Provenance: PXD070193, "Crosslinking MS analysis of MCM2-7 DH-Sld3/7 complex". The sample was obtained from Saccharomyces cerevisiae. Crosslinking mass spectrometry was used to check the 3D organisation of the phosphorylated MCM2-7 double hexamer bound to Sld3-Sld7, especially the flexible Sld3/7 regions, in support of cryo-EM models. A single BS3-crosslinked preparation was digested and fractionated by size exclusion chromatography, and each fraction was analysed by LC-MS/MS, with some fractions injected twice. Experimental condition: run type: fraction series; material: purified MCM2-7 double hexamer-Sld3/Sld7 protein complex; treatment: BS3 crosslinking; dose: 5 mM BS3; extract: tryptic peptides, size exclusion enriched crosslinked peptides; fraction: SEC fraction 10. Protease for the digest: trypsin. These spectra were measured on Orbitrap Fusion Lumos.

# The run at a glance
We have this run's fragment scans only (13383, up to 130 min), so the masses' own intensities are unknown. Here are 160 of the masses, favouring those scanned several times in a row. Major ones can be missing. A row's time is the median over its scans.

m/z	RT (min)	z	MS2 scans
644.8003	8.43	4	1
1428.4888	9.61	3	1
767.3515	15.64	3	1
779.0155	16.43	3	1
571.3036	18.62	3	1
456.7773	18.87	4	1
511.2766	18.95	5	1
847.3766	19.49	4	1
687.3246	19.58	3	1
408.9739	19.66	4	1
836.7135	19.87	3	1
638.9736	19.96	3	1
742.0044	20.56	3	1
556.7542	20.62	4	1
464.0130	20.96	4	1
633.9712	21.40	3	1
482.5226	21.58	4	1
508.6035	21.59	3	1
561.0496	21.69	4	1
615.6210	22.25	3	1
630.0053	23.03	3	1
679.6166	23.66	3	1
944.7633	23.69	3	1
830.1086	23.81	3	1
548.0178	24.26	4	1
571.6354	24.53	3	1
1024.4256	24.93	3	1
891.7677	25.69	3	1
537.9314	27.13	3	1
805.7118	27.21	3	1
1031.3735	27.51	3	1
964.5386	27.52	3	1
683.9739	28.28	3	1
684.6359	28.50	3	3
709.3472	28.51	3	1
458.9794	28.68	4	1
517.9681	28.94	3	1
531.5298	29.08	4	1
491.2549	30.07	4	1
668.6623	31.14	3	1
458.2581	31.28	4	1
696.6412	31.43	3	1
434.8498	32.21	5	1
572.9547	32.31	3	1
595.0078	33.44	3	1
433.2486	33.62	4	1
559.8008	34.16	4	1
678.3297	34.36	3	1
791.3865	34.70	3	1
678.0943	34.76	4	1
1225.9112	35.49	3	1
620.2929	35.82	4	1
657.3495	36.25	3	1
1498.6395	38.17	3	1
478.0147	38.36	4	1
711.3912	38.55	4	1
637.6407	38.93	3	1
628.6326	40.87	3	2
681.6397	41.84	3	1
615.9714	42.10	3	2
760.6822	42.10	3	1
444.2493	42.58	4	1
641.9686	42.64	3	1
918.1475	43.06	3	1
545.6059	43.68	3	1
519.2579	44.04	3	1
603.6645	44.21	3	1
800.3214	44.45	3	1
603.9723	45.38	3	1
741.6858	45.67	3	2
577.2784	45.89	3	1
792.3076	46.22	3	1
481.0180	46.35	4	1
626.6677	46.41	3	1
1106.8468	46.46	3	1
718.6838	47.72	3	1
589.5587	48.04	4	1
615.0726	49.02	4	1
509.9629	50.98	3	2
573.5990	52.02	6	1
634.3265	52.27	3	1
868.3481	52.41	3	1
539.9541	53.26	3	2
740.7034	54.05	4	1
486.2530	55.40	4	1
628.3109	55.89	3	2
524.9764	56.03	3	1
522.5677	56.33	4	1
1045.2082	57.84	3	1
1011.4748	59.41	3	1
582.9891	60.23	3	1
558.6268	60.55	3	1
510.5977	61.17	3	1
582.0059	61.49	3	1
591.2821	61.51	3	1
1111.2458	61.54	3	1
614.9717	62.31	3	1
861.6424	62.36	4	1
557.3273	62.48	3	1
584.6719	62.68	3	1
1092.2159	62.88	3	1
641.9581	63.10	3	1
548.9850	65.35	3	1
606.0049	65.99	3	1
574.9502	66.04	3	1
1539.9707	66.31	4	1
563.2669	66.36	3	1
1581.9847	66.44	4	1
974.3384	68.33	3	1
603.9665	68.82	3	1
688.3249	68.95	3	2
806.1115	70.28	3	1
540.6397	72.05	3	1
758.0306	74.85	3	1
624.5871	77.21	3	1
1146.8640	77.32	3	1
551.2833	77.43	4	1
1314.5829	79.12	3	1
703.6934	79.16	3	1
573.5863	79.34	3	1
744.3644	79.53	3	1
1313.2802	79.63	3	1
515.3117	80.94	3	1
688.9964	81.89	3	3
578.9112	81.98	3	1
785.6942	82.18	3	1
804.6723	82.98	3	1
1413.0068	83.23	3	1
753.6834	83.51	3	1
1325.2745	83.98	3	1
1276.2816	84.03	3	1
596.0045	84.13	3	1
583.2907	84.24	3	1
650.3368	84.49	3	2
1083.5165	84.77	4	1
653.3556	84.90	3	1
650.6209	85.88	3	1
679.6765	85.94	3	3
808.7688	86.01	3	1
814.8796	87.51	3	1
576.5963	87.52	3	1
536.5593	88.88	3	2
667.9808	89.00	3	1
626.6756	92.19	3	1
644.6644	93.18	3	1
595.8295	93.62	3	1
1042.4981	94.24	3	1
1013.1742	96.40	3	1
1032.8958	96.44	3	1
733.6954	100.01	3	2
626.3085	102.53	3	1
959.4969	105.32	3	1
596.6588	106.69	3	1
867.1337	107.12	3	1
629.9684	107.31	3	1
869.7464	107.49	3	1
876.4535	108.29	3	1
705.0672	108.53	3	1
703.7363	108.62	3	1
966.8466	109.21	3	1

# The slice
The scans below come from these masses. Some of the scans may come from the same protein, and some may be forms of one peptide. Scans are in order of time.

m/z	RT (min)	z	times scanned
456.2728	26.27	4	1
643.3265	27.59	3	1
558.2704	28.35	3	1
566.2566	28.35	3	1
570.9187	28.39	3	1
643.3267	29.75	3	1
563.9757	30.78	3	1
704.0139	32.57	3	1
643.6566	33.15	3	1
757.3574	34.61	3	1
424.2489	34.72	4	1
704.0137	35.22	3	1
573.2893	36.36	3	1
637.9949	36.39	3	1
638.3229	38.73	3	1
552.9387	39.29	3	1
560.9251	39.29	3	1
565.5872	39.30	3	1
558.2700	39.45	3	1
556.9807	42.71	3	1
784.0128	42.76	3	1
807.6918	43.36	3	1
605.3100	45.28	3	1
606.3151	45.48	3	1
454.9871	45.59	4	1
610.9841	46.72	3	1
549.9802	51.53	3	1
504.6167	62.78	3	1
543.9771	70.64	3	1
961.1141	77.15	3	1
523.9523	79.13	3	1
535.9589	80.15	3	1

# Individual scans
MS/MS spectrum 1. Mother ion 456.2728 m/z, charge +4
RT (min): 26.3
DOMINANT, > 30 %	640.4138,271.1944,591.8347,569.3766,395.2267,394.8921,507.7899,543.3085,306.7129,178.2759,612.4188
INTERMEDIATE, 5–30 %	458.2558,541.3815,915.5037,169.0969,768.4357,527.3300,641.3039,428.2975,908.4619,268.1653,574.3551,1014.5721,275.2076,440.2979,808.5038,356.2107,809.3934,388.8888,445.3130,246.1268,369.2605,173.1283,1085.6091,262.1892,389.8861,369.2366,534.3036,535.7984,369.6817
Sequence: LVRSIAPAVFGHEAVKK
Estimated probability: 99%
Ion assignments: 169.0969 [internal-AP], 268.1653 [internal-PAV], 275.2076 [y2+], 356.2107 [y6++], 369.2366 [b7++], 369.2605 [b3+], 394.8921 [y11+++], 395.2267 [y11+++ isotope], 445.3130 [y4+], 458.2558 [y8++], 507.7899 [y9++], 534.3036 [y10-H2O++], 541.3815 [a5+], 543.3085 [y10++], 569.3766 [b5+], 574.3551 [y5+], 591.8347 [y11++], 612.4188 [a6+], 640.4138 [b6+], 768.4357 [y7+], 808.5038 [b8+], 915.5037 [y8+], 1014.5721 [y9+], 1085.6091 [y10+]

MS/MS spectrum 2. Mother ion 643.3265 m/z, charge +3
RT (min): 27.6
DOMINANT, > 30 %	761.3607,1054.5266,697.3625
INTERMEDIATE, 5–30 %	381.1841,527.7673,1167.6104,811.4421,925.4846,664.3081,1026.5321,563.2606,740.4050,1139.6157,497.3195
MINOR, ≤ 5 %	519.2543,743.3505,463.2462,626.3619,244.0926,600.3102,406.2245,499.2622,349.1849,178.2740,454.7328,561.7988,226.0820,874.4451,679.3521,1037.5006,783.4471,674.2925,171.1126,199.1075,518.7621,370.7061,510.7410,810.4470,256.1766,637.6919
Sequence: VRIQENANEIPTGSM(ox)PR
Estimated probability: 99%
Ion assignments: 171.1126 [internal-PT-CO], 199.1075 [internal-PT], 226.0820 [internal-EN-H2O], 244.0926 [internal-EN], 256.1766 [b2+], 349.1849 [y7-CH4SO++], 370.7061 [b6++], 381.1841 [y7++], 406.2245 [b7++], 454.7328 [b8-NH3++], 463.2462 [b8++], 497.3195 [b4+], 499.2622 [y5-CH4SO+], 518.7621 [b9-H2O++], 519.2543 [b9-NH3++], 527.7673 [b9++], 563.2606 [y5+], 600.3102 [y6-CH4SO+], 626.3619 [b5+], 664.3081 [y6+], 697.3625 [y7-CH4SO+], 740.4050 [b6+], 743.3505 [y7-H2O+], 761.3607 [y7+], 783.4471 [a7+], 810.4470 [y8-CH4SO+], 811.4421 [b7+], 874.4451 [y8+], 925.4846 [b8+], 1026.5321 [a9+], 1037.5006 [b9-NH3+], 1054.5266 [b9+], 1139.6157 [a10+], 1167.6104 [b10+]

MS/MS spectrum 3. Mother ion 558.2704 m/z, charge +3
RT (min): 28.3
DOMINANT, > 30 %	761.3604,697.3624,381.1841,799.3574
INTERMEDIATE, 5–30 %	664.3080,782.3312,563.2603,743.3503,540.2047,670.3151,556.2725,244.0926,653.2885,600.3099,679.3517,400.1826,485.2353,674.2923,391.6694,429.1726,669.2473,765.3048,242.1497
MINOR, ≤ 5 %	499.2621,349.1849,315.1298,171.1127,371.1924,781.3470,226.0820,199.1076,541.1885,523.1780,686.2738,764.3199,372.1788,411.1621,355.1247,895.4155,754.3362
Relative to scan 2, this peptide measures about 255.17 Da lighter. Shared peaks include scan 2's y5+, y6+, y7+ and y7++. Moved by the same mass: that scan's b4+ to 242.1497 (b2+ here), b5+ to 371.1924 (b3+ here), b6+ to 485.2353 (b4+ here), b7+ to 556.2725 (b5+ here), b8+ to 670.3151 (b6+ here).
Sequence: IQENANEIPTGSM(ox)PR
Estimated probability: 99%
Ion assignments: 171.1127 [internal-PT-CO], 199.1076 [internal-PT], 226.0820 [internal-EN-H2O], 242.1497 [b2+], 244.0926 [internal-EN], 315.1298 [internal-ENA], 349.1849 [y7-CH4SO++], 371.1924 [b3+], 372.1788 [y7-H2O++], 381.1841 [y7++], 429.1726 [internal-ENAN], 485.2353 [b4+], 499.2621 [y5-CH4SO+], 556.2725 [b5+], 563.2603 [y5+], 600.3099 [y6-CH4SO+], 653.2885 [b6-NH3+], 664.3080 [y6+], 670.3151 [b6+], 697.3624 [y7-CH4SO+], 743.3503 [y7-H2O+], 761.3604 [y7+], 781.3470 [b7-H2O+], 782.3312 [b7-NH3+], 799.3574 [b7+], 895.4155 [b8-NH3+]

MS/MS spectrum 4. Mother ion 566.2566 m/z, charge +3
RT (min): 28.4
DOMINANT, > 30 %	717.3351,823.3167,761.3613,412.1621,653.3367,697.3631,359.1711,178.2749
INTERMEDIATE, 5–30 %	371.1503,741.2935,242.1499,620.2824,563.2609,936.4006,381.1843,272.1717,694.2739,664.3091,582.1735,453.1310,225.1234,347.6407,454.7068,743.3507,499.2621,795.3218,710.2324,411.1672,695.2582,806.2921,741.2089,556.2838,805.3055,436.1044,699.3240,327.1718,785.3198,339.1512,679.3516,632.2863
Against scan 3, this peptide measures about 23.96 Da heavier. Recurring here: scan 3's b2+, y5+, y6+, y7+ and y7++. Moved by the same mass: scan 3's b6+ to 694.2739, b7+ to 823.3167.
Sequence: IQENANEIPTGSM(ox)PR and an aluminium ion in place of three protons (+23.958 Da), position not fixed by the fragments
Estimated probability: 90%
Ion assignments: 225.1234 [b2-NH3+], 242.1499 [b2+], 272.1717 [y2+], 381.1843 [y7++], 453.1310 [internal-E(al)NAN], 499.2621 [y5-CH4SO+], 563.2609 [y5+], 664.3091 [y6+], 694.2739 [b6+], 697.3631 [y7-CH4SO+], 743.3507 [y7-H2O+], 761.3613 [y7+], 795.3218 [a7+], 805.3055 [b7-H2O+], 806.2921 [b7-NH3+], 823.3167 [b7+], 936.4006 [b8+]

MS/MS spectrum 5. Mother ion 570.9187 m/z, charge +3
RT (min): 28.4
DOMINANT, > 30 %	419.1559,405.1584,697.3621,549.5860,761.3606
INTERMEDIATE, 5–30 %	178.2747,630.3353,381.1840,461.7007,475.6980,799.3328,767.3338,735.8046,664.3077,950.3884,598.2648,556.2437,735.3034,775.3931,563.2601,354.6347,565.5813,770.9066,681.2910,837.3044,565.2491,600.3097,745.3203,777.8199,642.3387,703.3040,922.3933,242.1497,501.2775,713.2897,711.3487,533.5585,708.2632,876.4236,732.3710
Relative to scan 3, this peptide measures about 37.94 Da heavier. Shared peaks include scan 3's b2+, y5+, y6+, y7+ and y7++. Moved by the same mass: that scan's b6+ to 708.2632, b7+ to 837.3044.
Sequence: IQENANEIPTGSM(ox)PR with a calcium ion in place of two protons (+37.947 Da); the site is not settled
Estimated probability: 85%
Ion assignments: 242.1497 [b2+], 381.1840 [y7++], 549.5860 [parent-CH4SO+++], 563.2601 [y5+], 565.2491 [parent-NH3+++], 565.5813 [parent-NH3+++ isotope], 600.3097 [y6-CH4SO+], 664.3077 [y6+], 697.3621 [y7-CH4SO+], 703.3040 [y13-CH4SO++], 708.2632 [b6+], 735.3034 [y13++], 735.8046 [y13++ isotope], 761.3606 [y7+], 767.3338 [y14-CH4SO++], 799.3328 [y14++], 837.3044 [b7+], 922.3933 [a8+], 950.3884 [b8+]

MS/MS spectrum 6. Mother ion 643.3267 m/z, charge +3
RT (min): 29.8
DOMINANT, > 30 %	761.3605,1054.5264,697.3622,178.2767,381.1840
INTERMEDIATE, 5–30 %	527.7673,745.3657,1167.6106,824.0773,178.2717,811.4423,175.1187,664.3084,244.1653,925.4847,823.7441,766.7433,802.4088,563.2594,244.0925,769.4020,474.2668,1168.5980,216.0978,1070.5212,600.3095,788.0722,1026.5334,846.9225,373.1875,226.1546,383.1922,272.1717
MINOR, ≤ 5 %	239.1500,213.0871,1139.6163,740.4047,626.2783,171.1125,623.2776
Same precursor as scan 2, but 2 min later. The peaks in common include that scan's b8+, b9+, b9++, b10+, y5+, y6+, y7+ and y7++.
Sequence: VRIQENANEIPTGSM(ox)PR
Estimated probability: 99%
Ion assignments: 175.1187 [y1+], 216.0978 [internal-EN-CO], 239.1500 [b2-NH3+], 244.0925 [internal-EN], 272.1717 [y2+], 381.1840 [y7++], 527.7673 [b9++], 563.2594 [y5+], 600.3095 [y6-CH4SO+], 664.3084 [y6+], 697.3622 [y7-CH4SO+], 740.4047 [b6+], 761.3605 [y7+], 811.4423 [b7+], 925.4847 [b8+], 1026.5334 [a9+], 1054.5264 [b9+], 1139.6163 [a10+], 1167.6106 [b10+]

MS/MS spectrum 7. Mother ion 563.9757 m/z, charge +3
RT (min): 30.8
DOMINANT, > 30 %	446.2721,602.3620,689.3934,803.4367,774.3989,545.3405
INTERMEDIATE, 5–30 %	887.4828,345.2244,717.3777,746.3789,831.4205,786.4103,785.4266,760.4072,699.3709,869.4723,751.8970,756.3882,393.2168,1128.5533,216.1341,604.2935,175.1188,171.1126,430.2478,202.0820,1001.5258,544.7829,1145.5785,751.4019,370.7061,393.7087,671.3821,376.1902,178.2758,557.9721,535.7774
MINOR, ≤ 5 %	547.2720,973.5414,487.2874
Sequence: GISKTTEGLNSGVTGLR
Estimated probability: 99%
Ion assignments: 171.1126 [b2+], 175.1188 [y1+], 202.0820 [internal-NS], 216.1341 [internal-SK], 345.2244 [y3+], 393.2168 [y8-H2O++], 393.7087 [y8-NH3++], 446.2721 [y4+], 487.2874 [b5+], 535.7774 [b11-H2O++], 544.7829 [b11++], 545.3405 [y5+], 557.9721 [parent-H2O+++], 602.3620 [y6+], 671.3821 [y7-H2O+], 689.3934 [y7+], 699.3709 [b7-H2O+], 717.3777 [b7+], 751.4019 [y15-H2O++], 751.8970 [y15-NH3++], 756.3882 [b8-H2O+], 760.4072 [y15++], 774.3989 [b8+], 785.4266 [y8-H2O+], 786.4103 [y8-NH3+], 803.4367 [y8+], 869.4723 [b9-H2O+], 887.4828 [b9+], 973.5414 [y10+], 1001.5258 [b10+], 1128.5533 [b12-NH3+], 1145.5785 [b12+]

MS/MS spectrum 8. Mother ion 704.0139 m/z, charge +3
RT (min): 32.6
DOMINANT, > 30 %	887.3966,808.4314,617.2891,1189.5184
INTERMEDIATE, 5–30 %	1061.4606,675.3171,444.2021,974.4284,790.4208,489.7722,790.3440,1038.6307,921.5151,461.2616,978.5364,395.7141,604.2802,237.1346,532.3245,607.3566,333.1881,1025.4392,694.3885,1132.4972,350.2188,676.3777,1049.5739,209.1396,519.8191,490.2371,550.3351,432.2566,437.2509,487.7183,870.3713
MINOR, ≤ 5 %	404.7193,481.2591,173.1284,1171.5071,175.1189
Sequence: HVISIGSNIGASSPDANSNNR
Estimated probability: 99%
Ion assignments: 175.1189 [y1+], 209.1396 [a2+], 237.1346 [b2+], 350.2188 [b3+], 395.7141 [b8-H2O++], 404.7193 [b8++], 437.2509 [b4+], 444.2021 [y8++], 461.2616 [b9++], 481.2591 [b10-NH3++], 487.7183 [y9++], 489.7722 [b10++], 490.2371 [y4+], 532.3245 [b5-H2O+], 550.3351 [b5+], 604.2802 [y5+], 607.3566 [b6+], 675.3171 [y6+], 676.3777 [b7-H2O+], 694.3885 [b7+], 790.3440 [y7+], 790.4208 [b8-H2O+], 808.4314 [b8+], 870.3713 [y8-NH3+], 887.3966 [y8+], 921.5151 [b9+], 974.4284 [y9+], 978.5364 [b10+], 1049.5739 [b11+], 1061.4606 [y10+], 1132.4972 [y11+], 1171.5071 [y12-H2O+], 1189.5184 [y12+]

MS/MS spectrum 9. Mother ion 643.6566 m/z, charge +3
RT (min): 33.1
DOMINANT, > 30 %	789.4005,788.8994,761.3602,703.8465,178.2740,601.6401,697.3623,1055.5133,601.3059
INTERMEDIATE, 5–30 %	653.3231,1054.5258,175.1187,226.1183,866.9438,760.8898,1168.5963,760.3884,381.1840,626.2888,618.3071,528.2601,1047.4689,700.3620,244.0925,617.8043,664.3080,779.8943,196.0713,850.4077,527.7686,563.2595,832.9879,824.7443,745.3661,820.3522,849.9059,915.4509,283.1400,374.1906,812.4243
Sequence: VRIQEN(deam)ANEIPTGSM(ox)PR
Estimated probability: 40%
Alternative assignments: VRIQ(deam)ENANEIPTGSM(ox)PR, 30%; VRIQENAN(deam)EIPTGSM(ox)PR, 5%
The doubt is over which residue is modified.
Ion assignments (first sequence): 175.1187 [y1+], 381.1840 [y7++], 528.2601 [b9++], 563.2595 [y5+], 664.3080 [y6+], 697.3623 [y7-CH4SO+], 703.8465 [b13-NH3++], 761.3602 [y7+], 812.4243 [b7+], 915.4509 [y16++], 1055.5133 [b9+], 1168.5963 [b10+]

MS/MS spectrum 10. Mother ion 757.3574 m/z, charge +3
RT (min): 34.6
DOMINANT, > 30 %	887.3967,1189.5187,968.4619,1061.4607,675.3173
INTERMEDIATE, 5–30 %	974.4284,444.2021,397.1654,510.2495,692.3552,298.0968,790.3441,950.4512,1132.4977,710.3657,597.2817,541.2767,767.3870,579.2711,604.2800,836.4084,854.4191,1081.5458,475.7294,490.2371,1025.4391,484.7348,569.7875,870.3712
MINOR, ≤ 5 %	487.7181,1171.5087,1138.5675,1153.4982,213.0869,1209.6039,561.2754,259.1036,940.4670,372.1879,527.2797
Compared with scan 8, this peptide measures about 160.03 Da heavier. Recurring here: scan 8's y7+, y8+, y8++, y9+, y9++, y10+, y11+ and y12+. Moved by the same mass: that scan's b2+ to 397.1654 (b3+ here), b3+ to 510.2495 (b4+ here), b4+ to 597.2817 (b5+ here), b5+ to 710.3657 (b6+ here), b6+ to 767.3870 (b7+ here).
Sequence: C(cam)HVISIGSNIGASSPDANSNNR
Estimated probability: 99%
Ion assignments: 213.0869 [internal-PD], 259.1036 [internal-GSN], 298.0968 [b2+], 372.1879 [internal-IGSN], 397.1654 [b3+], 444.2021 [y8++], 475.7294 [b9-H2O++], 484.7348 [b9++], 487.7181 [y9++], 490.2371 [y4+], 510.2495 [b4+], 541.2767 [b10++], 561.2754 [b11-NH3++], 569.7875 [b11++], 579.2711 [b5-H2O+], 597.2817 [b5+], 604.2800 [y5+], 675.3173 [y6+], 692.3552 [b6-H2O+], 710.3657 [b6+], 767.3870 [b7+], 790.3441 [y7+], 836.4084 [b8-H2O+], 854.4191 [b8+], 870.3712 [y8-NH3+], 887.3967 [y8+], 940.4670 [a9+], 950.4512 [b9-H2O+], 968.4619 [b9+], 974.4284 [y9+], 1061.4607 [y10+], 1081.5458 [b10+], 1132.4977 [y11+], 1138.5675 [b11+], 1171.5087 [y12-H2O+], 1189.5187 [y12+], 1209.6039 [b12+]

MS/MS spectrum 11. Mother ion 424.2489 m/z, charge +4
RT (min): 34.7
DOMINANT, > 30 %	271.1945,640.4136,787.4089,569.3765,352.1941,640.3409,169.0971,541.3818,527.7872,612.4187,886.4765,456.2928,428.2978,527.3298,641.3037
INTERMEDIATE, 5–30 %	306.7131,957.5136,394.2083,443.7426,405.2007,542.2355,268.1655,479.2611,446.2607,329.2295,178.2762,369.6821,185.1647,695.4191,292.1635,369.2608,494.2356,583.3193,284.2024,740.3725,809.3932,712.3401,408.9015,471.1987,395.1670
Against scan 1, the neutral mass is about 128.10 Da lighter. The peaks in common include that scan's b3+, b5+ and b6+. Shifted by that mass, divided by the ion's charge: that scan's y5+ to 446.2607 (y4+ here), y6++ to 292.1635 (y5++ here), y7+ to 640.3409 (y6+ here), y8+ to 787.4089 (y7+ here), y8++ to 394.2083 (y7++ here).
Sequence: LVRSIAPAVFGHEAVK
Estimated probability: 99%
Ion assignments: 169.0971 [internal-AP], 185.1647 [a2+], 268.1655 [internal-PAV], 292.1635 [y5++], 352.1941 [y10+++], 369.2608 [b3+], 394.2083 [y7++], 395.1670 [internal-GHEA], 428.2978 [a4+], 443.7426 [y8++], 446.2607 [y4+], 456.2928 [b4+], 471.1987 [internal-FGHE], 479.2611 [y9++], 527.7872 [y10++], 541.3818 [a5+], 569.3765 [b5+], 583.3193 [y5+], 612.4187 [a6+], 640.3409 [y6+], 640.4136 [b6+], 787.4089 [y7+], 886.4765 [y8+], 957.5136 [y9+]

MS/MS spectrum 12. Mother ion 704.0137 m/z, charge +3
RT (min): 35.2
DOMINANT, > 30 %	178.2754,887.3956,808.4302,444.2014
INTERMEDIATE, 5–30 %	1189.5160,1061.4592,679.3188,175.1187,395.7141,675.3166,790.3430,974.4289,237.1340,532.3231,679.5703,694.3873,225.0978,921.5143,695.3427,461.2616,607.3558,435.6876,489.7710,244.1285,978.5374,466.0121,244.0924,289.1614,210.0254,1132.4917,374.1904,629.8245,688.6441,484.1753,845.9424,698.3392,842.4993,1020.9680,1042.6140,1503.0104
Same precursor as scan 8, but 3 min later. Recurring here: scan 8's y6+, y7+, y8+, y8++, y9+, y10+, y11+ and y12+.
Sequence: HVISIGSNIGASSPDANSNNR
Estimated probability: 99%
Ion assignments: 175.1187 [y1+], 237.1340 [b2+], 289.1614 [y2+], 395.7141 [b8-H2O++], 435.6876 [y8-NH3++], 444.2014 [y8++], 461.2616 [b9++], 489.7710 [b10++], 532.3231 [b5-H2O+], 607.3558 [b6+], 675.3166 [y6+], 694.3873 [b7+], 698.3392 [parent-NH3+++], 790.3430 [y7+], 808.4302 [b8+], 887.3956 [y8+], 921.5143 [b9+], 974.4289 [y9+], 978.5374 [b10+], 1061.4592 [y10+], 1132.4917 [y11+], 1189.5160 [y12+]

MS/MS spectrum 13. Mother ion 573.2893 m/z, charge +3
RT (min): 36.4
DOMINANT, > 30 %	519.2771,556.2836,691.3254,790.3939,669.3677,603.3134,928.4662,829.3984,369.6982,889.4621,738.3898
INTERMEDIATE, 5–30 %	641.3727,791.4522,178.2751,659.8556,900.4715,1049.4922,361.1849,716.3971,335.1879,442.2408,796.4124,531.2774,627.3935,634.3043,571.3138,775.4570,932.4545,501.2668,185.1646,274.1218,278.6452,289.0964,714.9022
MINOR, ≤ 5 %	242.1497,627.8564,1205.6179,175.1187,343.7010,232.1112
Sequence: RGDINIC(cam)VVGDPSTSK
Estimated probability: 99%
Ion assignments: 274.1218 [internal-IC(cam)], 278.6452 [b5++], 442.2408 [b4+], 501.2668 [y5-H2O+], 519.2771 [y5+], 556.2836 [b5+], 634.3043 [y6+], 641.3727 [a6+], 669.3677 [b6+], 691.3254 [y7+], 790.3939 [y8+], 829.3984 [b7+], 889.4621 [y9+], 900.4715 [a8+], 928.4662 [b8+], 1049.4922 [y10+]

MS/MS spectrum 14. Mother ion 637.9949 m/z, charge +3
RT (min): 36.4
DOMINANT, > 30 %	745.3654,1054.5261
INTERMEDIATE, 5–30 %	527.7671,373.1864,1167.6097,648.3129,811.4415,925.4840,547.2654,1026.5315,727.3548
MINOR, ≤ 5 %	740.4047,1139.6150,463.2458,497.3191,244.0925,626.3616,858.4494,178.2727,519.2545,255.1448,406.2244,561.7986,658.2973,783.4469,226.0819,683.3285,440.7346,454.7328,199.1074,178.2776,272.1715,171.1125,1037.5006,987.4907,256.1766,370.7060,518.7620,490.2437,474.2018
Relative to scan 2, this peptide measures about 15.99 Da lighter. Recurring here: scan 2's b6++, b7+, b7++, b8+, b8++, b9+, b9++ and b10+. Moved by the same mass, divided by the ion's charge: scan 2's y5+ to 547.2654, y6+ to 648.3129, y7+ to 745.3654, y7++ to 373.1864, y8+ to 858.4494.
Sequence: VRIQENANEIPTGSMPR
Estimated probability: 99%
Ion assignments: 171.1125 [internal-PT-CO], 199.1074 [internal-PT], 226.0819 [internal-EN-H2O], 244.0925 [internal-EN], 255.1448 [y2-NH3+], 256.1766 [b2+], 272.1715 [y2+], 370.7060 [b6++], 373.1864 [y7++], 406.2244 [b7++], 454.7328 [b8-NH3++], 463.2458 [b8++], 474.2018 [internal-PTGSM], 490.2437 [y4+], 497.3191 [b4+], 518.7620 [b9-H2O++], 519.2545 [b9-NH3++], 527.7671 [b9++], 547.2654 [y5+], 626.3616 [b5+], 648.3129 [y6+], 727.3548 [y7-H2O+], 740.4047 [b6+], 745.3654 [y7+], 783.4469 [a7+], 811.4415 [b7+], 858.4494 [y8+], 925.4840 [b8+], 987.4907 [y9+], 1026.5315 [a9+], 1037.5006 [b9-NH3+], 1054.5261 [b9+], 1139.6150 [a10+], 1167.6097 [b10+]

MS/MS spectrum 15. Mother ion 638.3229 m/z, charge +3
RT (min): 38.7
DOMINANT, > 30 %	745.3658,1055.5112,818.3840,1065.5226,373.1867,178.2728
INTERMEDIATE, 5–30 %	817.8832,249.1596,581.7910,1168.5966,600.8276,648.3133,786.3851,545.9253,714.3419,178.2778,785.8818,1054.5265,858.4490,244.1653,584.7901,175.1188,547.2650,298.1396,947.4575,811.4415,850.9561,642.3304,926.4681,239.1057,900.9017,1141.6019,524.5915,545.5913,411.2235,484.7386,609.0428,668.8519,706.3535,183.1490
Against scan 14, the neutral mass is about 0.98 Da heavier. Shared peaks include that scan's b7+, y5+, y6+, y7+, y7++ and y8+. Shifted by that mass: that scan's b8+ to 926.4681, b9+ to 1055.5112, b10+ to 1168.5966.
Sequence: VRIQENAN(deam)EIPTGSMPR
Estimated probability: 95%
Ion assignments: 175.1188 [y1+], 373.1867 [y7++], 547.2650 [y5+], 648.3133 [y6+], 745.3658 [y7+], 811.4415 [b7+], 858.4490 [y8+], 926.4681 [b8+], 1055.5112 [b9+], 1168.5966 [b10+]

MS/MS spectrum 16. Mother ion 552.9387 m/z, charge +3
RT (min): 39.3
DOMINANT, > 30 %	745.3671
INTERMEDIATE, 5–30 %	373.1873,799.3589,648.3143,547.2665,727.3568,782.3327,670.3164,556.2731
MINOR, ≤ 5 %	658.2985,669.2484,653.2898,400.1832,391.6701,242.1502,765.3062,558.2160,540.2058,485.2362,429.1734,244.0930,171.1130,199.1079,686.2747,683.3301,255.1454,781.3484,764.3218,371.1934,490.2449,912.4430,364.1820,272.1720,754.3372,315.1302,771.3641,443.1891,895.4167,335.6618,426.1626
Against scan 3, the neutral mass is about 16.00 Da lighter. Shared peaks include scan 3's b2+, b3+, b4+, b5+, b6+ and b7+. Shifted by that mass, divided by the ion's charge: that scan's y5+ to 547.2665, y6+ to 648.3143, y7+ to 745.3671, y7++ to 373.1873.
Sequence: IQENANEIPTGSMPR
Estimated probability: 99%
Ion assignments: 171.1130 [internal-PT-CO], 199.1079 [internal-PT], 242.1502 [b2+], 244.0930 [internal-EN], 255.1454 [y2-NH3+], 272.1720 [y2+], 315.1302 [internal-ENA], 364.1820 [y7-H2O++], 371.1934 [b3+], 373.1873 [y7++], 429.1734 [internal-ENAN], 443.1891 [internal-QENA], 485.2362 [b4+], 490.2449 [y4+], 547.2665 [y5+], 556.2731 [b5+], 648.3143 [y6+], 653.2898 [b6-NH3+], 670.3164 [b6+], 727.3568 [y7-H2O+], 745.3671 [y7+], 771.3641 [a7+], 781.3484 [b7-H2O+], 782.3327 [b7-NH3+], 799.3589 [b7+], 895.4167 [b8-NH3+], 912.4430 [b8+]

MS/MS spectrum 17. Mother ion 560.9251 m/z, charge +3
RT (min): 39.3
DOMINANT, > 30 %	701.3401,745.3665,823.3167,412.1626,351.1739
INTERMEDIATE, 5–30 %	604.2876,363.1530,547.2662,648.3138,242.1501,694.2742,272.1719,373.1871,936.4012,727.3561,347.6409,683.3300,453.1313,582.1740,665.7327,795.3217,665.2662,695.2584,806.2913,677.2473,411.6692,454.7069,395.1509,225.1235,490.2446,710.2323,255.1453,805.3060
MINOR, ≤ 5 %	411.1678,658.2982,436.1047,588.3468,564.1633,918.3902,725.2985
Compared with scan 4, this peptide measures about 15.99 Da lighter. Recurring here: that scan's b2+, b6+, b7+, b8+ and y2+. Shifted by that mass, divided by the ion's charge: that scan's y5+ to 547.2662, y6+ to 648.3138, y7+ to 745.3665, y7++ to 373.1871.
Sequence: IQENANEIPTGSMPR with an aluminium ion in place of three protons (+23.958 Da); the site is not settled
Estimated probability: 90%
Ion assignments: 225.1235 [b2-NH3+], 242.1501 [b2+], 255.1453 [y2-NH3+], 272.1719 [y2+], 373.1871 [y7++], 395.1509 [b3+], 453.1313 [internal-E(al)NAN], 490.2446 [y4+], 547.2662 [y5+], 648.3138 [y6+], 677.2473 [b6-NH3+], 694.2742 [b6+], 727.3561 [y7-H2O+], 745.3665 [y7+], 795.3217 [a7+], 805.3060 [b7-H2O+], 806.2913 [b7-NH3+], 823.3167 [b7+], 918.3902 [b8-H2O+], 936.4012 [b8+]

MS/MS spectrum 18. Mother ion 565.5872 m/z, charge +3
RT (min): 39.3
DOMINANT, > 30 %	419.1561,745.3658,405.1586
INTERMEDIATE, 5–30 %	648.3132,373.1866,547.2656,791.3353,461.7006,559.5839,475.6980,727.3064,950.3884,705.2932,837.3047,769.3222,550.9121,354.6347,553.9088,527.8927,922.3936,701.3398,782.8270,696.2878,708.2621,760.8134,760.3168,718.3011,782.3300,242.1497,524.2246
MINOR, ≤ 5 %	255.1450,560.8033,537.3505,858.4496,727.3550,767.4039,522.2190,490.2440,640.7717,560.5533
Against scan 5, this peptide measures about 15.99 Da lighter. Recurring here: that scan's b2+, b7+ and b8+. Shifted by that mass, divided by the ion's charge: scan 5's y5+ to 547.2656, y6+ to 648.3132, y7+ to 745.3658, y7++ to 373.1866, y13++ to 727.3064.
Sequence: IQENANEIPTGSMPR and a calcium ion in place of two protons (+37.947 Da), position not fixed by the fragments
Estimated probability: 90%
Ion assignments: 242.1497 [b2+], 255.1450 [y2-NH3+], 373.1866 [y7++], 490.2440 [y4+], 527.8927 [y14+++], 547.2656 [y5+], 559.5839 [parent-H2O+++], 648.3132 [y6+], 718.3011 [y13-H2O++], 727.3064 [y13++], 727.3550 [y7-H2O+], 745.3658 [y7+], 782.3300 [y14-H2O++], 782.8270 [y14-NH3++], 791.3353 [y14++], 837.3047 [b7+], 858.4496 [y8+], 922.3936 [a8+], 950.3884 [b8+]

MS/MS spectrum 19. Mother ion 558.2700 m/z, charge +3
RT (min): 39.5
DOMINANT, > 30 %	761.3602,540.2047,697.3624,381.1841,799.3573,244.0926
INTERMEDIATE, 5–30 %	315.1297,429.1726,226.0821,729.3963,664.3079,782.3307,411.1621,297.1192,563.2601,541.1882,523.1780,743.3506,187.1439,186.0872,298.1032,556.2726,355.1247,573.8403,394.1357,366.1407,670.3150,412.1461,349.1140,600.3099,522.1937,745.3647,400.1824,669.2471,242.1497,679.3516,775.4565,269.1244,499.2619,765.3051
Same precursor as scan 3, but 11 min later. The peaks in common include that scan's b2+, b5+, b6+, b7+, y5+, y6+, y7+ and y7++.
Sequence: IQENANEIPTGSM(ox)PR
Estimated probability: 99%
Ion assignments: 242.1497 [b2+], 297.1192 [internal-ENA-H2O], 315.1297 [internal-ENA], 381.1841 [y7++], 429.1726 [internal-ENAN], 499.2619 [y5-CH4SO+], 556.2726 [b5+], 563.2601 [y5+], 600.3099 [y6-CH4SO+], 664.3079 [y6+], 670.3150 [b6+], 697.3624 [y7-CH4SO+], 743.3506 [y7-H2O+], 761.3602 [y7+], 782.3307 [b7-NH3+], 799.3573 [b7+]

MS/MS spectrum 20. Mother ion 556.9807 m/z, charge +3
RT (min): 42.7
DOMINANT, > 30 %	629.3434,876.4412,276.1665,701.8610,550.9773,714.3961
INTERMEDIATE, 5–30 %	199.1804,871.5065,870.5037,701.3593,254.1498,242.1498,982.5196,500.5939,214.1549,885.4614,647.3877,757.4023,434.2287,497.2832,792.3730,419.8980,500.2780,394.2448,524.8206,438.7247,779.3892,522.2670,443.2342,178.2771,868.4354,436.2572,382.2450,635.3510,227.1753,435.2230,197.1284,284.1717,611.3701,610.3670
Sequence: QLGLPGVKPSSTLDTR
Estimated probability: 90%
Ion assignments: 214.1549 [a2+], 242.1498 [b2+], 254.1498 [internal-PGV], 276.1665 [y2+], 382.2450 [internal-PGVK], 394.2448 [b4-H2O+], 438.7247 [y8++], 550.9773 [parent-H2O+++], 629.3434 [y12++], 647.3877 [b7-H2O+], 714.3961 [y14++], 779.3892 [y7+], 876.4412 [y8+]

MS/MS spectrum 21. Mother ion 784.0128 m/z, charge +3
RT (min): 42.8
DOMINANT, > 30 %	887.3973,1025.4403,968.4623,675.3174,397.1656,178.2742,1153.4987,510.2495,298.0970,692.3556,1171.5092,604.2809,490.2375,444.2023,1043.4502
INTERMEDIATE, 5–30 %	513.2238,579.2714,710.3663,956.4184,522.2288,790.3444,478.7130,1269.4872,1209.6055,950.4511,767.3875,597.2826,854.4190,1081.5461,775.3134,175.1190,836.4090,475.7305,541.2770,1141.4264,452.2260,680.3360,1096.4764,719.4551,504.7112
Compared with scan 10, the neutral mass is about 79.97 Da heavier. The peaks in common include that scan's b10++, b12+, y4+, y5+, y6+, y7+, y8+ and y8++. Moved by the same mass: that scan's y10+ to 1141.4264, y12+ to 1269.4872.
Sequence: C(cam)HVISIGSNIGASS(ph)PDANSNNR
Estimated probability: 98%
Ion assignments: 175.1190 [y1+], 298.0970 [b2+], 397.1656 [b3+], 444.2023 [y8++], 475.7305 [b9-H2O++], 478.7130 [y9-H3PO4++], 490.2375 [y4+], 510.2495 [b4+], 522.2288 [y10-H3PO4++], 541.2770 [b10++], 579.2714 [b5-H2O+], 597.2826 [b5+], 604.2809 [y5+], 675.3174 [y6+], 692.3556 [b6-H2O+], 710.3663 [b6+], 767.3875 [b7+], 790.3444 [y7+], 836.4090 [b8-H2O+], 854.4190 [b8+], 887.3973 [y8+], 950.4511 [b9-H2O+], 956.4184 [y9-H3PO4+], 968.4623 [b9+], 1043.4502 [y10-H3PO4+], 1081.5461 [b10+], 1141.4264 [y10+], 1171.5092 [y12-H3PO4+], 1209.6055 [b12+], 1269.4872 [y12+]

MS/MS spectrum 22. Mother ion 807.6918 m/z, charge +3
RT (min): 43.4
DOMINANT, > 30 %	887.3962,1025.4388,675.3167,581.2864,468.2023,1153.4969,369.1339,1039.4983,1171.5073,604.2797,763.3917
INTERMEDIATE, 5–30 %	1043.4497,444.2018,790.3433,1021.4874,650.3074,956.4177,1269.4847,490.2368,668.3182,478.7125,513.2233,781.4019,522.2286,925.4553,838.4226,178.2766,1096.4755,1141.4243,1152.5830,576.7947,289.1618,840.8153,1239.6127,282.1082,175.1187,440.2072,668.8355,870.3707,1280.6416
Relative to scan 21, this peptide measures about 71.04 Da heavier. Shared peaks include scan 21's y4+, y5+, y6+, y7+, y8+, y8++, y10+ and y12+. Moved by the same mass: scan 21's b2+ to 369.1339 (b3+ here), b3+ to 468.2023 (b4+ here), b4+ to 581.2864 (b5+ here), b5+ to 668.3182 (b6+ here), b6+ to 781.4019 (b7+ here).
Sequence: AC(cam)HVISIGSNIGASS(ph)PDANSNNR
Estimated probability: 99%
Ion assignments: 175.1187 [y1+], 289.1618 [y2+], 369.1339 [b3+], 440.2072 [a4+], 444.2018 [y8++], 468.2023 [b4+], 478.7125 [y9-H3PO4++], 490.2368 [y4+], 522.2286 [y10-H3PO4++], 576.7947 [b11++], 581.2864 [b5+], 604.2797 [y5+], 650.3074 [b6-H2O+], 668.3182 [b6+], 675.3167 [y6+], 763.3917 [b7-H2O+], 781.4019 [b7+], 790.3433 [y7+], 838.4226 [b8+], 870.3707 [y8-NH3+], 887.3962 [y8+], 925.4553 [b9+], 956.4177 [y9-H3PO4+], 1021.4874 [b10-H2O+], 1039.4983 [b10+], 1043.4497 [y10-H3PO4+], 1141.4243 [y10+], 1152.5830 [b11+], 1171.5073 [y12-H3PO4+], 1269.4847 [y12+], 1280.6416 [b13+]

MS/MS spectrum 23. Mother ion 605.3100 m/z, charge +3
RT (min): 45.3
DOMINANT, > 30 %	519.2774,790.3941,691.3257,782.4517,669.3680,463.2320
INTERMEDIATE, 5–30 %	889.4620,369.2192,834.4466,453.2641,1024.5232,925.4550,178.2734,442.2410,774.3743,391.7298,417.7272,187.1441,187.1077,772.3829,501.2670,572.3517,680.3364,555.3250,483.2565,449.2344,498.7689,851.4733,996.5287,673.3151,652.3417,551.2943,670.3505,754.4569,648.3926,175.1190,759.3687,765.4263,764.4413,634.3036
Sequence: unidentified

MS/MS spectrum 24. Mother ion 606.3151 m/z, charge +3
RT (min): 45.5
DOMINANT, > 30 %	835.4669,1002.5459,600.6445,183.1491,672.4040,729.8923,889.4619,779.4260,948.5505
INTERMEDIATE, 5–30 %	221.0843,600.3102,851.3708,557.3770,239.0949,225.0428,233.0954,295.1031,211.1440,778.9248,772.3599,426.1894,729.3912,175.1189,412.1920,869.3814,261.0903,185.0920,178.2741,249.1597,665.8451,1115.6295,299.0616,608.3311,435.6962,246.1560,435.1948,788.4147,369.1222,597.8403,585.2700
Sequence: EMVKDEHIYDK(ac)LVR
Estimated probability: 90%
Ion assignments: 175.1189 [y1+], 233.0954 [a2+], 261.0903 [b2+], 426.1894 [b7-H2O++], 435.1948 [b7++], 435.6962 [b7++ isotope], 557.3770 [y4+], 585.2700 [b5-H2O+], 600.3102 [parent-H2O+++], 672.4040 [y5+], 729.3912 [y11++], 778.9248 [y12++], 779.4260 [y12++ isotope], 835.4669 [y6+], 851.3708 [b7-H2O+], 869.3814 [b7+], 948.5505 [y7+]

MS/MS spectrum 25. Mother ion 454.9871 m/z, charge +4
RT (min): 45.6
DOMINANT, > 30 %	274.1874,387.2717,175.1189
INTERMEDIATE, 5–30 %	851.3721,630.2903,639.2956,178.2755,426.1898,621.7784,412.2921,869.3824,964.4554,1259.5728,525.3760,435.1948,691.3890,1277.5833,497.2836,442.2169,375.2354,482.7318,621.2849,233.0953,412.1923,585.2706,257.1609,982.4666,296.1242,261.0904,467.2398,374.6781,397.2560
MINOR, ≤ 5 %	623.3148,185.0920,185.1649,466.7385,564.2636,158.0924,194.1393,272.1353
Sequence: EMVKDEHIYDK(ac)LVR
Estimated probability: 40%
Ion assignments: 158.0924 [y1-NH3+], 175.1189 [y1+], 194.1393 [y3++], 233.0953 [a2+], 257.1609 [y2-NH3+], 261.0904 [b2+], 274.1874 [y2+], 387.2717 [y3+], 426.1898 [b7-H2O++], 435.1948 [b7++], 482.7318 [b8-H2O++], 564.2636 [b9-H2O++], 585.2706 [b5-H2O+], 621.7784 [b10-H2O++], 851.3721 [b7-H2O+], 869.3824 [b7+], 964.4554 [b8-H2O+], 982.4666 [b8+]

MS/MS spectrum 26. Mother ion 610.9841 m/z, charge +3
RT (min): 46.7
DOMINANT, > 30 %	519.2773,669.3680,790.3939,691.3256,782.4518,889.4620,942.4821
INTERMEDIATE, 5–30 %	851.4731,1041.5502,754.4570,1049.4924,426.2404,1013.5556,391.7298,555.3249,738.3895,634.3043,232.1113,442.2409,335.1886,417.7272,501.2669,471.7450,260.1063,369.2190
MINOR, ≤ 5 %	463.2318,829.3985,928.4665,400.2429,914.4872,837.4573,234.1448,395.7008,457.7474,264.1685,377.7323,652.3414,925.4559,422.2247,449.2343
Relative to scan 13, the neutral mass is about 113.08 Da heavier. Shared peaks include that scan's y5+, y6+, y7+, y8+, y9+ and y10+. Moved by the same mass: scan 13's b4+ to 555.3249 (b5+ here), b5+ to 669.3680 (b6+ here), b6+ to 782.4518 (b7+ here), b7+ to 942.4821 (b8+ here), b8+ to 1041.5502 (b9+ here).
Sequence: LRGDINIC(cam)VVGDPSTSK
Estimated probability: 99%
Ion assignments: 232.1113 [internal-C(cam)V-CO], 234.1448 [y2+], 260.1063 [internal-C(cam)V], 335.1886 [y3+], 391.7298 [b7++], 395.7008 [y8++], 422.2247 [y4+], 442.2409 [b4+], 463.2318 [b8-NH3++], 471.7450 [b8++], 501.2669 [y5-H2O+], 519.2773 [y5+], 555.3249 [b5+], 634.3043 [y6+], 652.3414 [b6-NH3+], 669.3680 [b6+], 691.3256 [y7+], 754.4570 [a7+], 782.4518 [b7+], 790.3939 [y8+], 889.4620 [y9+], 914.4872 [a8+], 925.4559 [b8-NH3+], 942.4821 [b8+], 1013.5556 [a9+], 1041.5502 [b9+], 1049.4924 [y10+]

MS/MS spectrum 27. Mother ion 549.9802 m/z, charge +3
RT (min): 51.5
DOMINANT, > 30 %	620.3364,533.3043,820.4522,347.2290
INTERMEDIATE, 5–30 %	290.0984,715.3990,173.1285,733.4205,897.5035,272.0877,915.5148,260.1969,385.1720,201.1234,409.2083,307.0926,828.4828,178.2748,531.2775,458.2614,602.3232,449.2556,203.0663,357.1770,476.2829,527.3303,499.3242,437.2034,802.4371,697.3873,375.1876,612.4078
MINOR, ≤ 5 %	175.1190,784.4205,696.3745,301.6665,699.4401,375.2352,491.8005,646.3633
Sequence: SEKIGSLLSISGTVTR
Estimated probability: 99%
Ion assignments: 173.1285 [internal-SL-CO], 175.1190 [y1+], 201.1234 [internal-SL], 375.2352 [y3+], 449.2556 [b9-H2O++], 458.2614 [b4+], 476.2829 [y4+], 533.3043 [y5+], 620.3364 [y6+], 697.3873 [b7-H2O+], 715.3990 [b7+], 733.4205 [y7+], 802.4371 [y8-H2O+], 820.4522 [y8+], 828.4828 [b8+], 897.5035 [b9-H2O+], 915.5148 [b9+]

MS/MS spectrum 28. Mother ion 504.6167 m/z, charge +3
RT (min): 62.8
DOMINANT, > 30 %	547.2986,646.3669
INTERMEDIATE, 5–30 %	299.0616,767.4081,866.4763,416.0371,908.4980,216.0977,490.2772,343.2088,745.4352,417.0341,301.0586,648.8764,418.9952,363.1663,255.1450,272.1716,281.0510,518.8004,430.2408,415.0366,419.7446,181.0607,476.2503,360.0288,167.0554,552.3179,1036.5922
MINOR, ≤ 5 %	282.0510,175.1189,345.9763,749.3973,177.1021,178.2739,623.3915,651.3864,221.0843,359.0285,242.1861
Sequence: SQFLKYVVGFAPR
Estimated probability: 99%
Ion assignments: 175.1189 [y1+], 216.0977 [b2+], 242.1861 [internal-LK], 255.1450 [y2-NH3+], 272.1716 [y2+], 343.2088 [y3+], 363.1663 [b3+], 476.2503 [b4+], 490.2772 [y4+], 518.8004 [y9++], 547.2986 [y5+], 552.3179 [internal-FLKY], 646.3669 [y6+], 648.8764 [y11++], 745.4352 [y7+], 749.3973 [b6-H2O+], 767.4081 [b6+], 866.4763 [b7+], 908.4980 [y8+], 1036.5922 [y9+]

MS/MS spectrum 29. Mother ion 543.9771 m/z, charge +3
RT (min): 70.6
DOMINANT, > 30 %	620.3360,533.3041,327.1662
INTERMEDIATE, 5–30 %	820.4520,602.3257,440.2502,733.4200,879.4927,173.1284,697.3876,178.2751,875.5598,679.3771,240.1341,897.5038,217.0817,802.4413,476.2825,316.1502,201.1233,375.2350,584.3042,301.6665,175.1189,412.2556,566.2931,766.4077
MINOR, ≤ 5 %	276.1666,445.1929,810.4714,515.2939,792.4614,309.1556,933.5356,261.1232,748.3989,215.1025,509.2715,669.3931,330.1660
Sequence: no peptide assigned

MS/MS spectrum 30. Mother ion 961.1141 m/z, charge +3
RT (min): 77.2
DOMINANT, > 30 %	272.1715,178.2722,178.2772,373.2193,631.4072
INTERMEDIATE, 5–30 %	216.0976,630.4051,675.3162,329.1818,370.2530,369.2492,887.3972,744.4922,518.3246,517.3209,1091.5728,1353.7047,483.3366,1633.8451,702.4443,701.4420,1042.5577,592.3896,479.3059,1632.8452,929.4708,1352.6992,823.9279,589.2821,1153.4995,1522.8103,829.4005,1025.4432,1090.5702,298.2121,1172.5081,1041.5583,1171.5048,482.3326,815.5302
Sequence: ISFLAC(cam)HVISIGSNIGASS(ph)PDANSNNR
Estimated probability: 45%
Alternative assignments: ISFLAC(cam)HVISIGSNIGAS(ph)SPDANSNNR, 15%
The doubt is over which residue is modified.
Ion assignments (first sequence): 675.3162 [y6+], 829.4005 [b7+], 887.3972 [y8+], 1041.5583 [b9+], 1171.5048 [y12-H3PO4+], 1172.5081 [y12-H3PO4+ isotope]

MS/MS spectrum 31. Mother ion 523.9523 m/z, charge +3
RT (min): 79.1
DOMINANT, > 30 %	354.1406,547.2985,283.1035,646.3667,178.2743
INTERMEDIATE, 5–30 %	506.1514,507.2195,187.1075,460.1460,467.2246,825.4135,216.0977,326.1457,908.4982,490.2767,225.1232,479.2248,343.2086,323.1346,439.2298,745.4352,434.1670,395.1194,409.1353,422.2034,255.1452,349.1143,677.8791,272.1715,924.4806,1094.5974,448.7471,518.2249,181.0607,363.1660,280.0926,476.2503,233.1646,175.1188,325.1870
Against scan 28, this peptide measures about 58.01 Da heavier. Recurring here: that scan's y1+, y2+, y3+, y4+, y5+, y6+, y7+ and y8+. Moved by the same mass, divided by the ion's charge: scan 28's b6+ to 825.4135, b7+ to 924.4806, y9+ to 1094.5974, y11++ to 677.8791.
Sequence: SQFLK(cm)YVVGFAPR
Estimated probability: 75%
Ion assignments: 175.1188 [y1+], 216.0977 [b2+], 255.1452 [y2-NH3+], 272.1715 [y2+], 343.2086 [y3+], 363.1660 [b3+], 476.2503 [b4+], 490.2767 [y4+], 547.2985 [y5+], 646.3667 [y6+], 677.8791 [y11++], 745.4352 [y7+], 825.4135 [b6+], 908.4982 [y8+], 924.4806 [b7+], 1094.5974 [y9+]

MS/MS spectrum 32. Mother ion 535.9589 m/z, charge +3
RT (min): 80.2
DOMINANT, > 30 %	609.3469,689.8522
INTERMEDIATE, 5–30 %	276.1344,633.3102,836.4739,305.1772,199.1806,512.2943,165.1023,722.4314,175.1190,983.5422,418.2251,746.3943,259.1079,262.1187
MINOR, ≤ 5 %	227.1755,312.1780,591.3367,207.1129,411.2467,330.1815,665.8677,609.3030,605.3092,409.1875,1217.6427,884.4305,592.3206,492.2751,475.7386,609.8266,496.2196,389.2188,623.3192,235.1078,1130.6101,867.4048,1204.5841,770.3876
Sequence: FQISFFNLPTVHR
Estimated probability: 90%
Ion assignments: 175.1190 [y1+], 207.1129 [internal-SF-CO], 235.1078 [internal-SF], 259.1079 [b2-NH3+], 262.1187 [internal-FN], 276.1344 [b2+], 305.1772 [y5++], 312.1780 [y2+], 389.2188 [b3+], 409.1875 [internal-FFN], 411.2467 [y3+], 492.2751 [y8++], 496.2196 [internal-SFFN], 512.2943 [y4+], 591.3367 [y5-H2O+], 592.3206 [y5-NH3+], 605.3092 [b5-H2O+], 609.3469 [y5+], 623.3192 [b5+], 665.8677 [y11++], 722.4314 [y6+], 770.3876 [b6+], 836.4739 [y7+], 867.4048 [b7-NH3+], 884.4305 [b7+], 983.5422 [y8+], 1130.6101 [y9+], 1217.6427 [y10+]

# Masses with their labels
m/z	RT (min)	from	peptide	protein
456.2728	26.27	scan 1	LVRSIAPAVFGHEAVKK	MCM6
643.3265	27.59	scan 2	VRIQENANEIPTGSM(ox)PR	MCM6
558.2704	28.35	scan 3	IQENANEIPTGSM(ox)PR	MCM6
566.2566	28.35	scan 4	IQENANEIPTGSM(ox)PR plus an aluminium ion in place of three protons (+23.958 Da), site not determined	MCM6
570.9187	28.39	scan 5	IQENANEIPTGSM(ox)PR + a calcium ion in place of two protons (+37.947 Da) (site open)	MCM6
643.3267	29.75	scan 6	VRIQENANEIPTGSM(ox)PR	MCM6
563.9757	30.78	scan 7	GISKTTEGLNSGVTGLR	MCM6
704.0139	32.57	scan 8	HVISIGSNIGASSPDANSNNR	MCM6
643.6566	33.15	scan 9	VRIQEN(deam)ANEIPTGSM(ox)PR (only a guess)	MCM6, if the peptide is right
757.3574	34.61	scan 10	C(cam)HVISIGSNIGASSPDANSNNR	MCM6
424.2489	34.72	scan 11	LVRSIAPAVFGHEAVK	MCM6
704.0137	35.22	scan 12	HVISIGSNIGASSPDANSNNR	MCM6
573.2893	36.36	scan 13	RGDINIC(cam)VVGDPSTSK	MCM6
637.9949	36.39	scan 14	VRIQENANEIPTGSMPR	MCM6
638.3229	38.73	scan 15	VRIQENAN(deam)EIPTGSMPR	MCM6
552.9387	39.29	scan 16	IQENANEIPTGSMPR	MCM6
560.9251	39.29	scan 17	IQENANEIPTGSMPR, carrying an aluminium ion in place of three protons (+23.958 Da) at an undetermined site	MCM6
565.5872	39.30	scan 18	IQENANEIPTGSMPR, carrying a calcium ion in place of two protons (+37.947 Da) at an undetermined site	MCM6
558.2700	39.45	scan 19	IQENANEIPTGSM(ox)PR	MCM6
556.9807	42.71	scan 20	QLGLPGVKPSSTLDTR	MCM6
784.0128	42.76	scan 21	C(cam)HVISIGSNIGASS(ph)PDANSNNR	MCM6
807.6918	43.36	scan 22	AC(cam)HVISIGSNIGASS(ph)PDANSNNR	MCM6
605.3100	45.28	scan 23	unassigned	-
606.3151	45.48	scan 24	EMVKDEHIYDK(ac)LVR	MCM6
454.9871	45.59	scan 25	EMVKDEHIYDK(ac)LVR (only a guess)	MCM6, if the peptide is right
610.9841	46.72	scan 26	LRGDINIC(cam)VVGDPSTSK	MCM6
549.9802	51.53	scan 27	SEKIGSLLSISGTVTR	MCM6
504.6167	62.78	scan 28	SQFLKYVVGFAPR	MCM6
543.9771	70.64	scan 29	unassigned	-
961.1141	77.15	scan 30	ISFLAC(cam)HVISIGSNIGASS(ph)PDANSNNR (only a guess)	MCM6, if the peptide is right
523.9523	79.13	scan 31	SQFLK(cm)YVVGFAPR (uncertain)	MCM6, if the peptide is right
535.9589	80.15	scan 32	FQISFFNLPTVHR	MCM6

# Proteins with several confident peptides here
- Scans 1, 2, 3, 4, 5, 6, 7, 8, 10, 11, 12, 13, 14, 15, 16, 17, 18, 19, 20, 21, 22, 24, 26, 27, 28 and 32: 15 peptides of DNA replication licensing factor MCM6 (MCM6, P53091). These scans cover residues 263-275, 281-296, 359-375, 409-441, 456-478, 518-545 and 565-594 of its 1017 residues. Scans 9, 25, 30 and 31 may belong here too.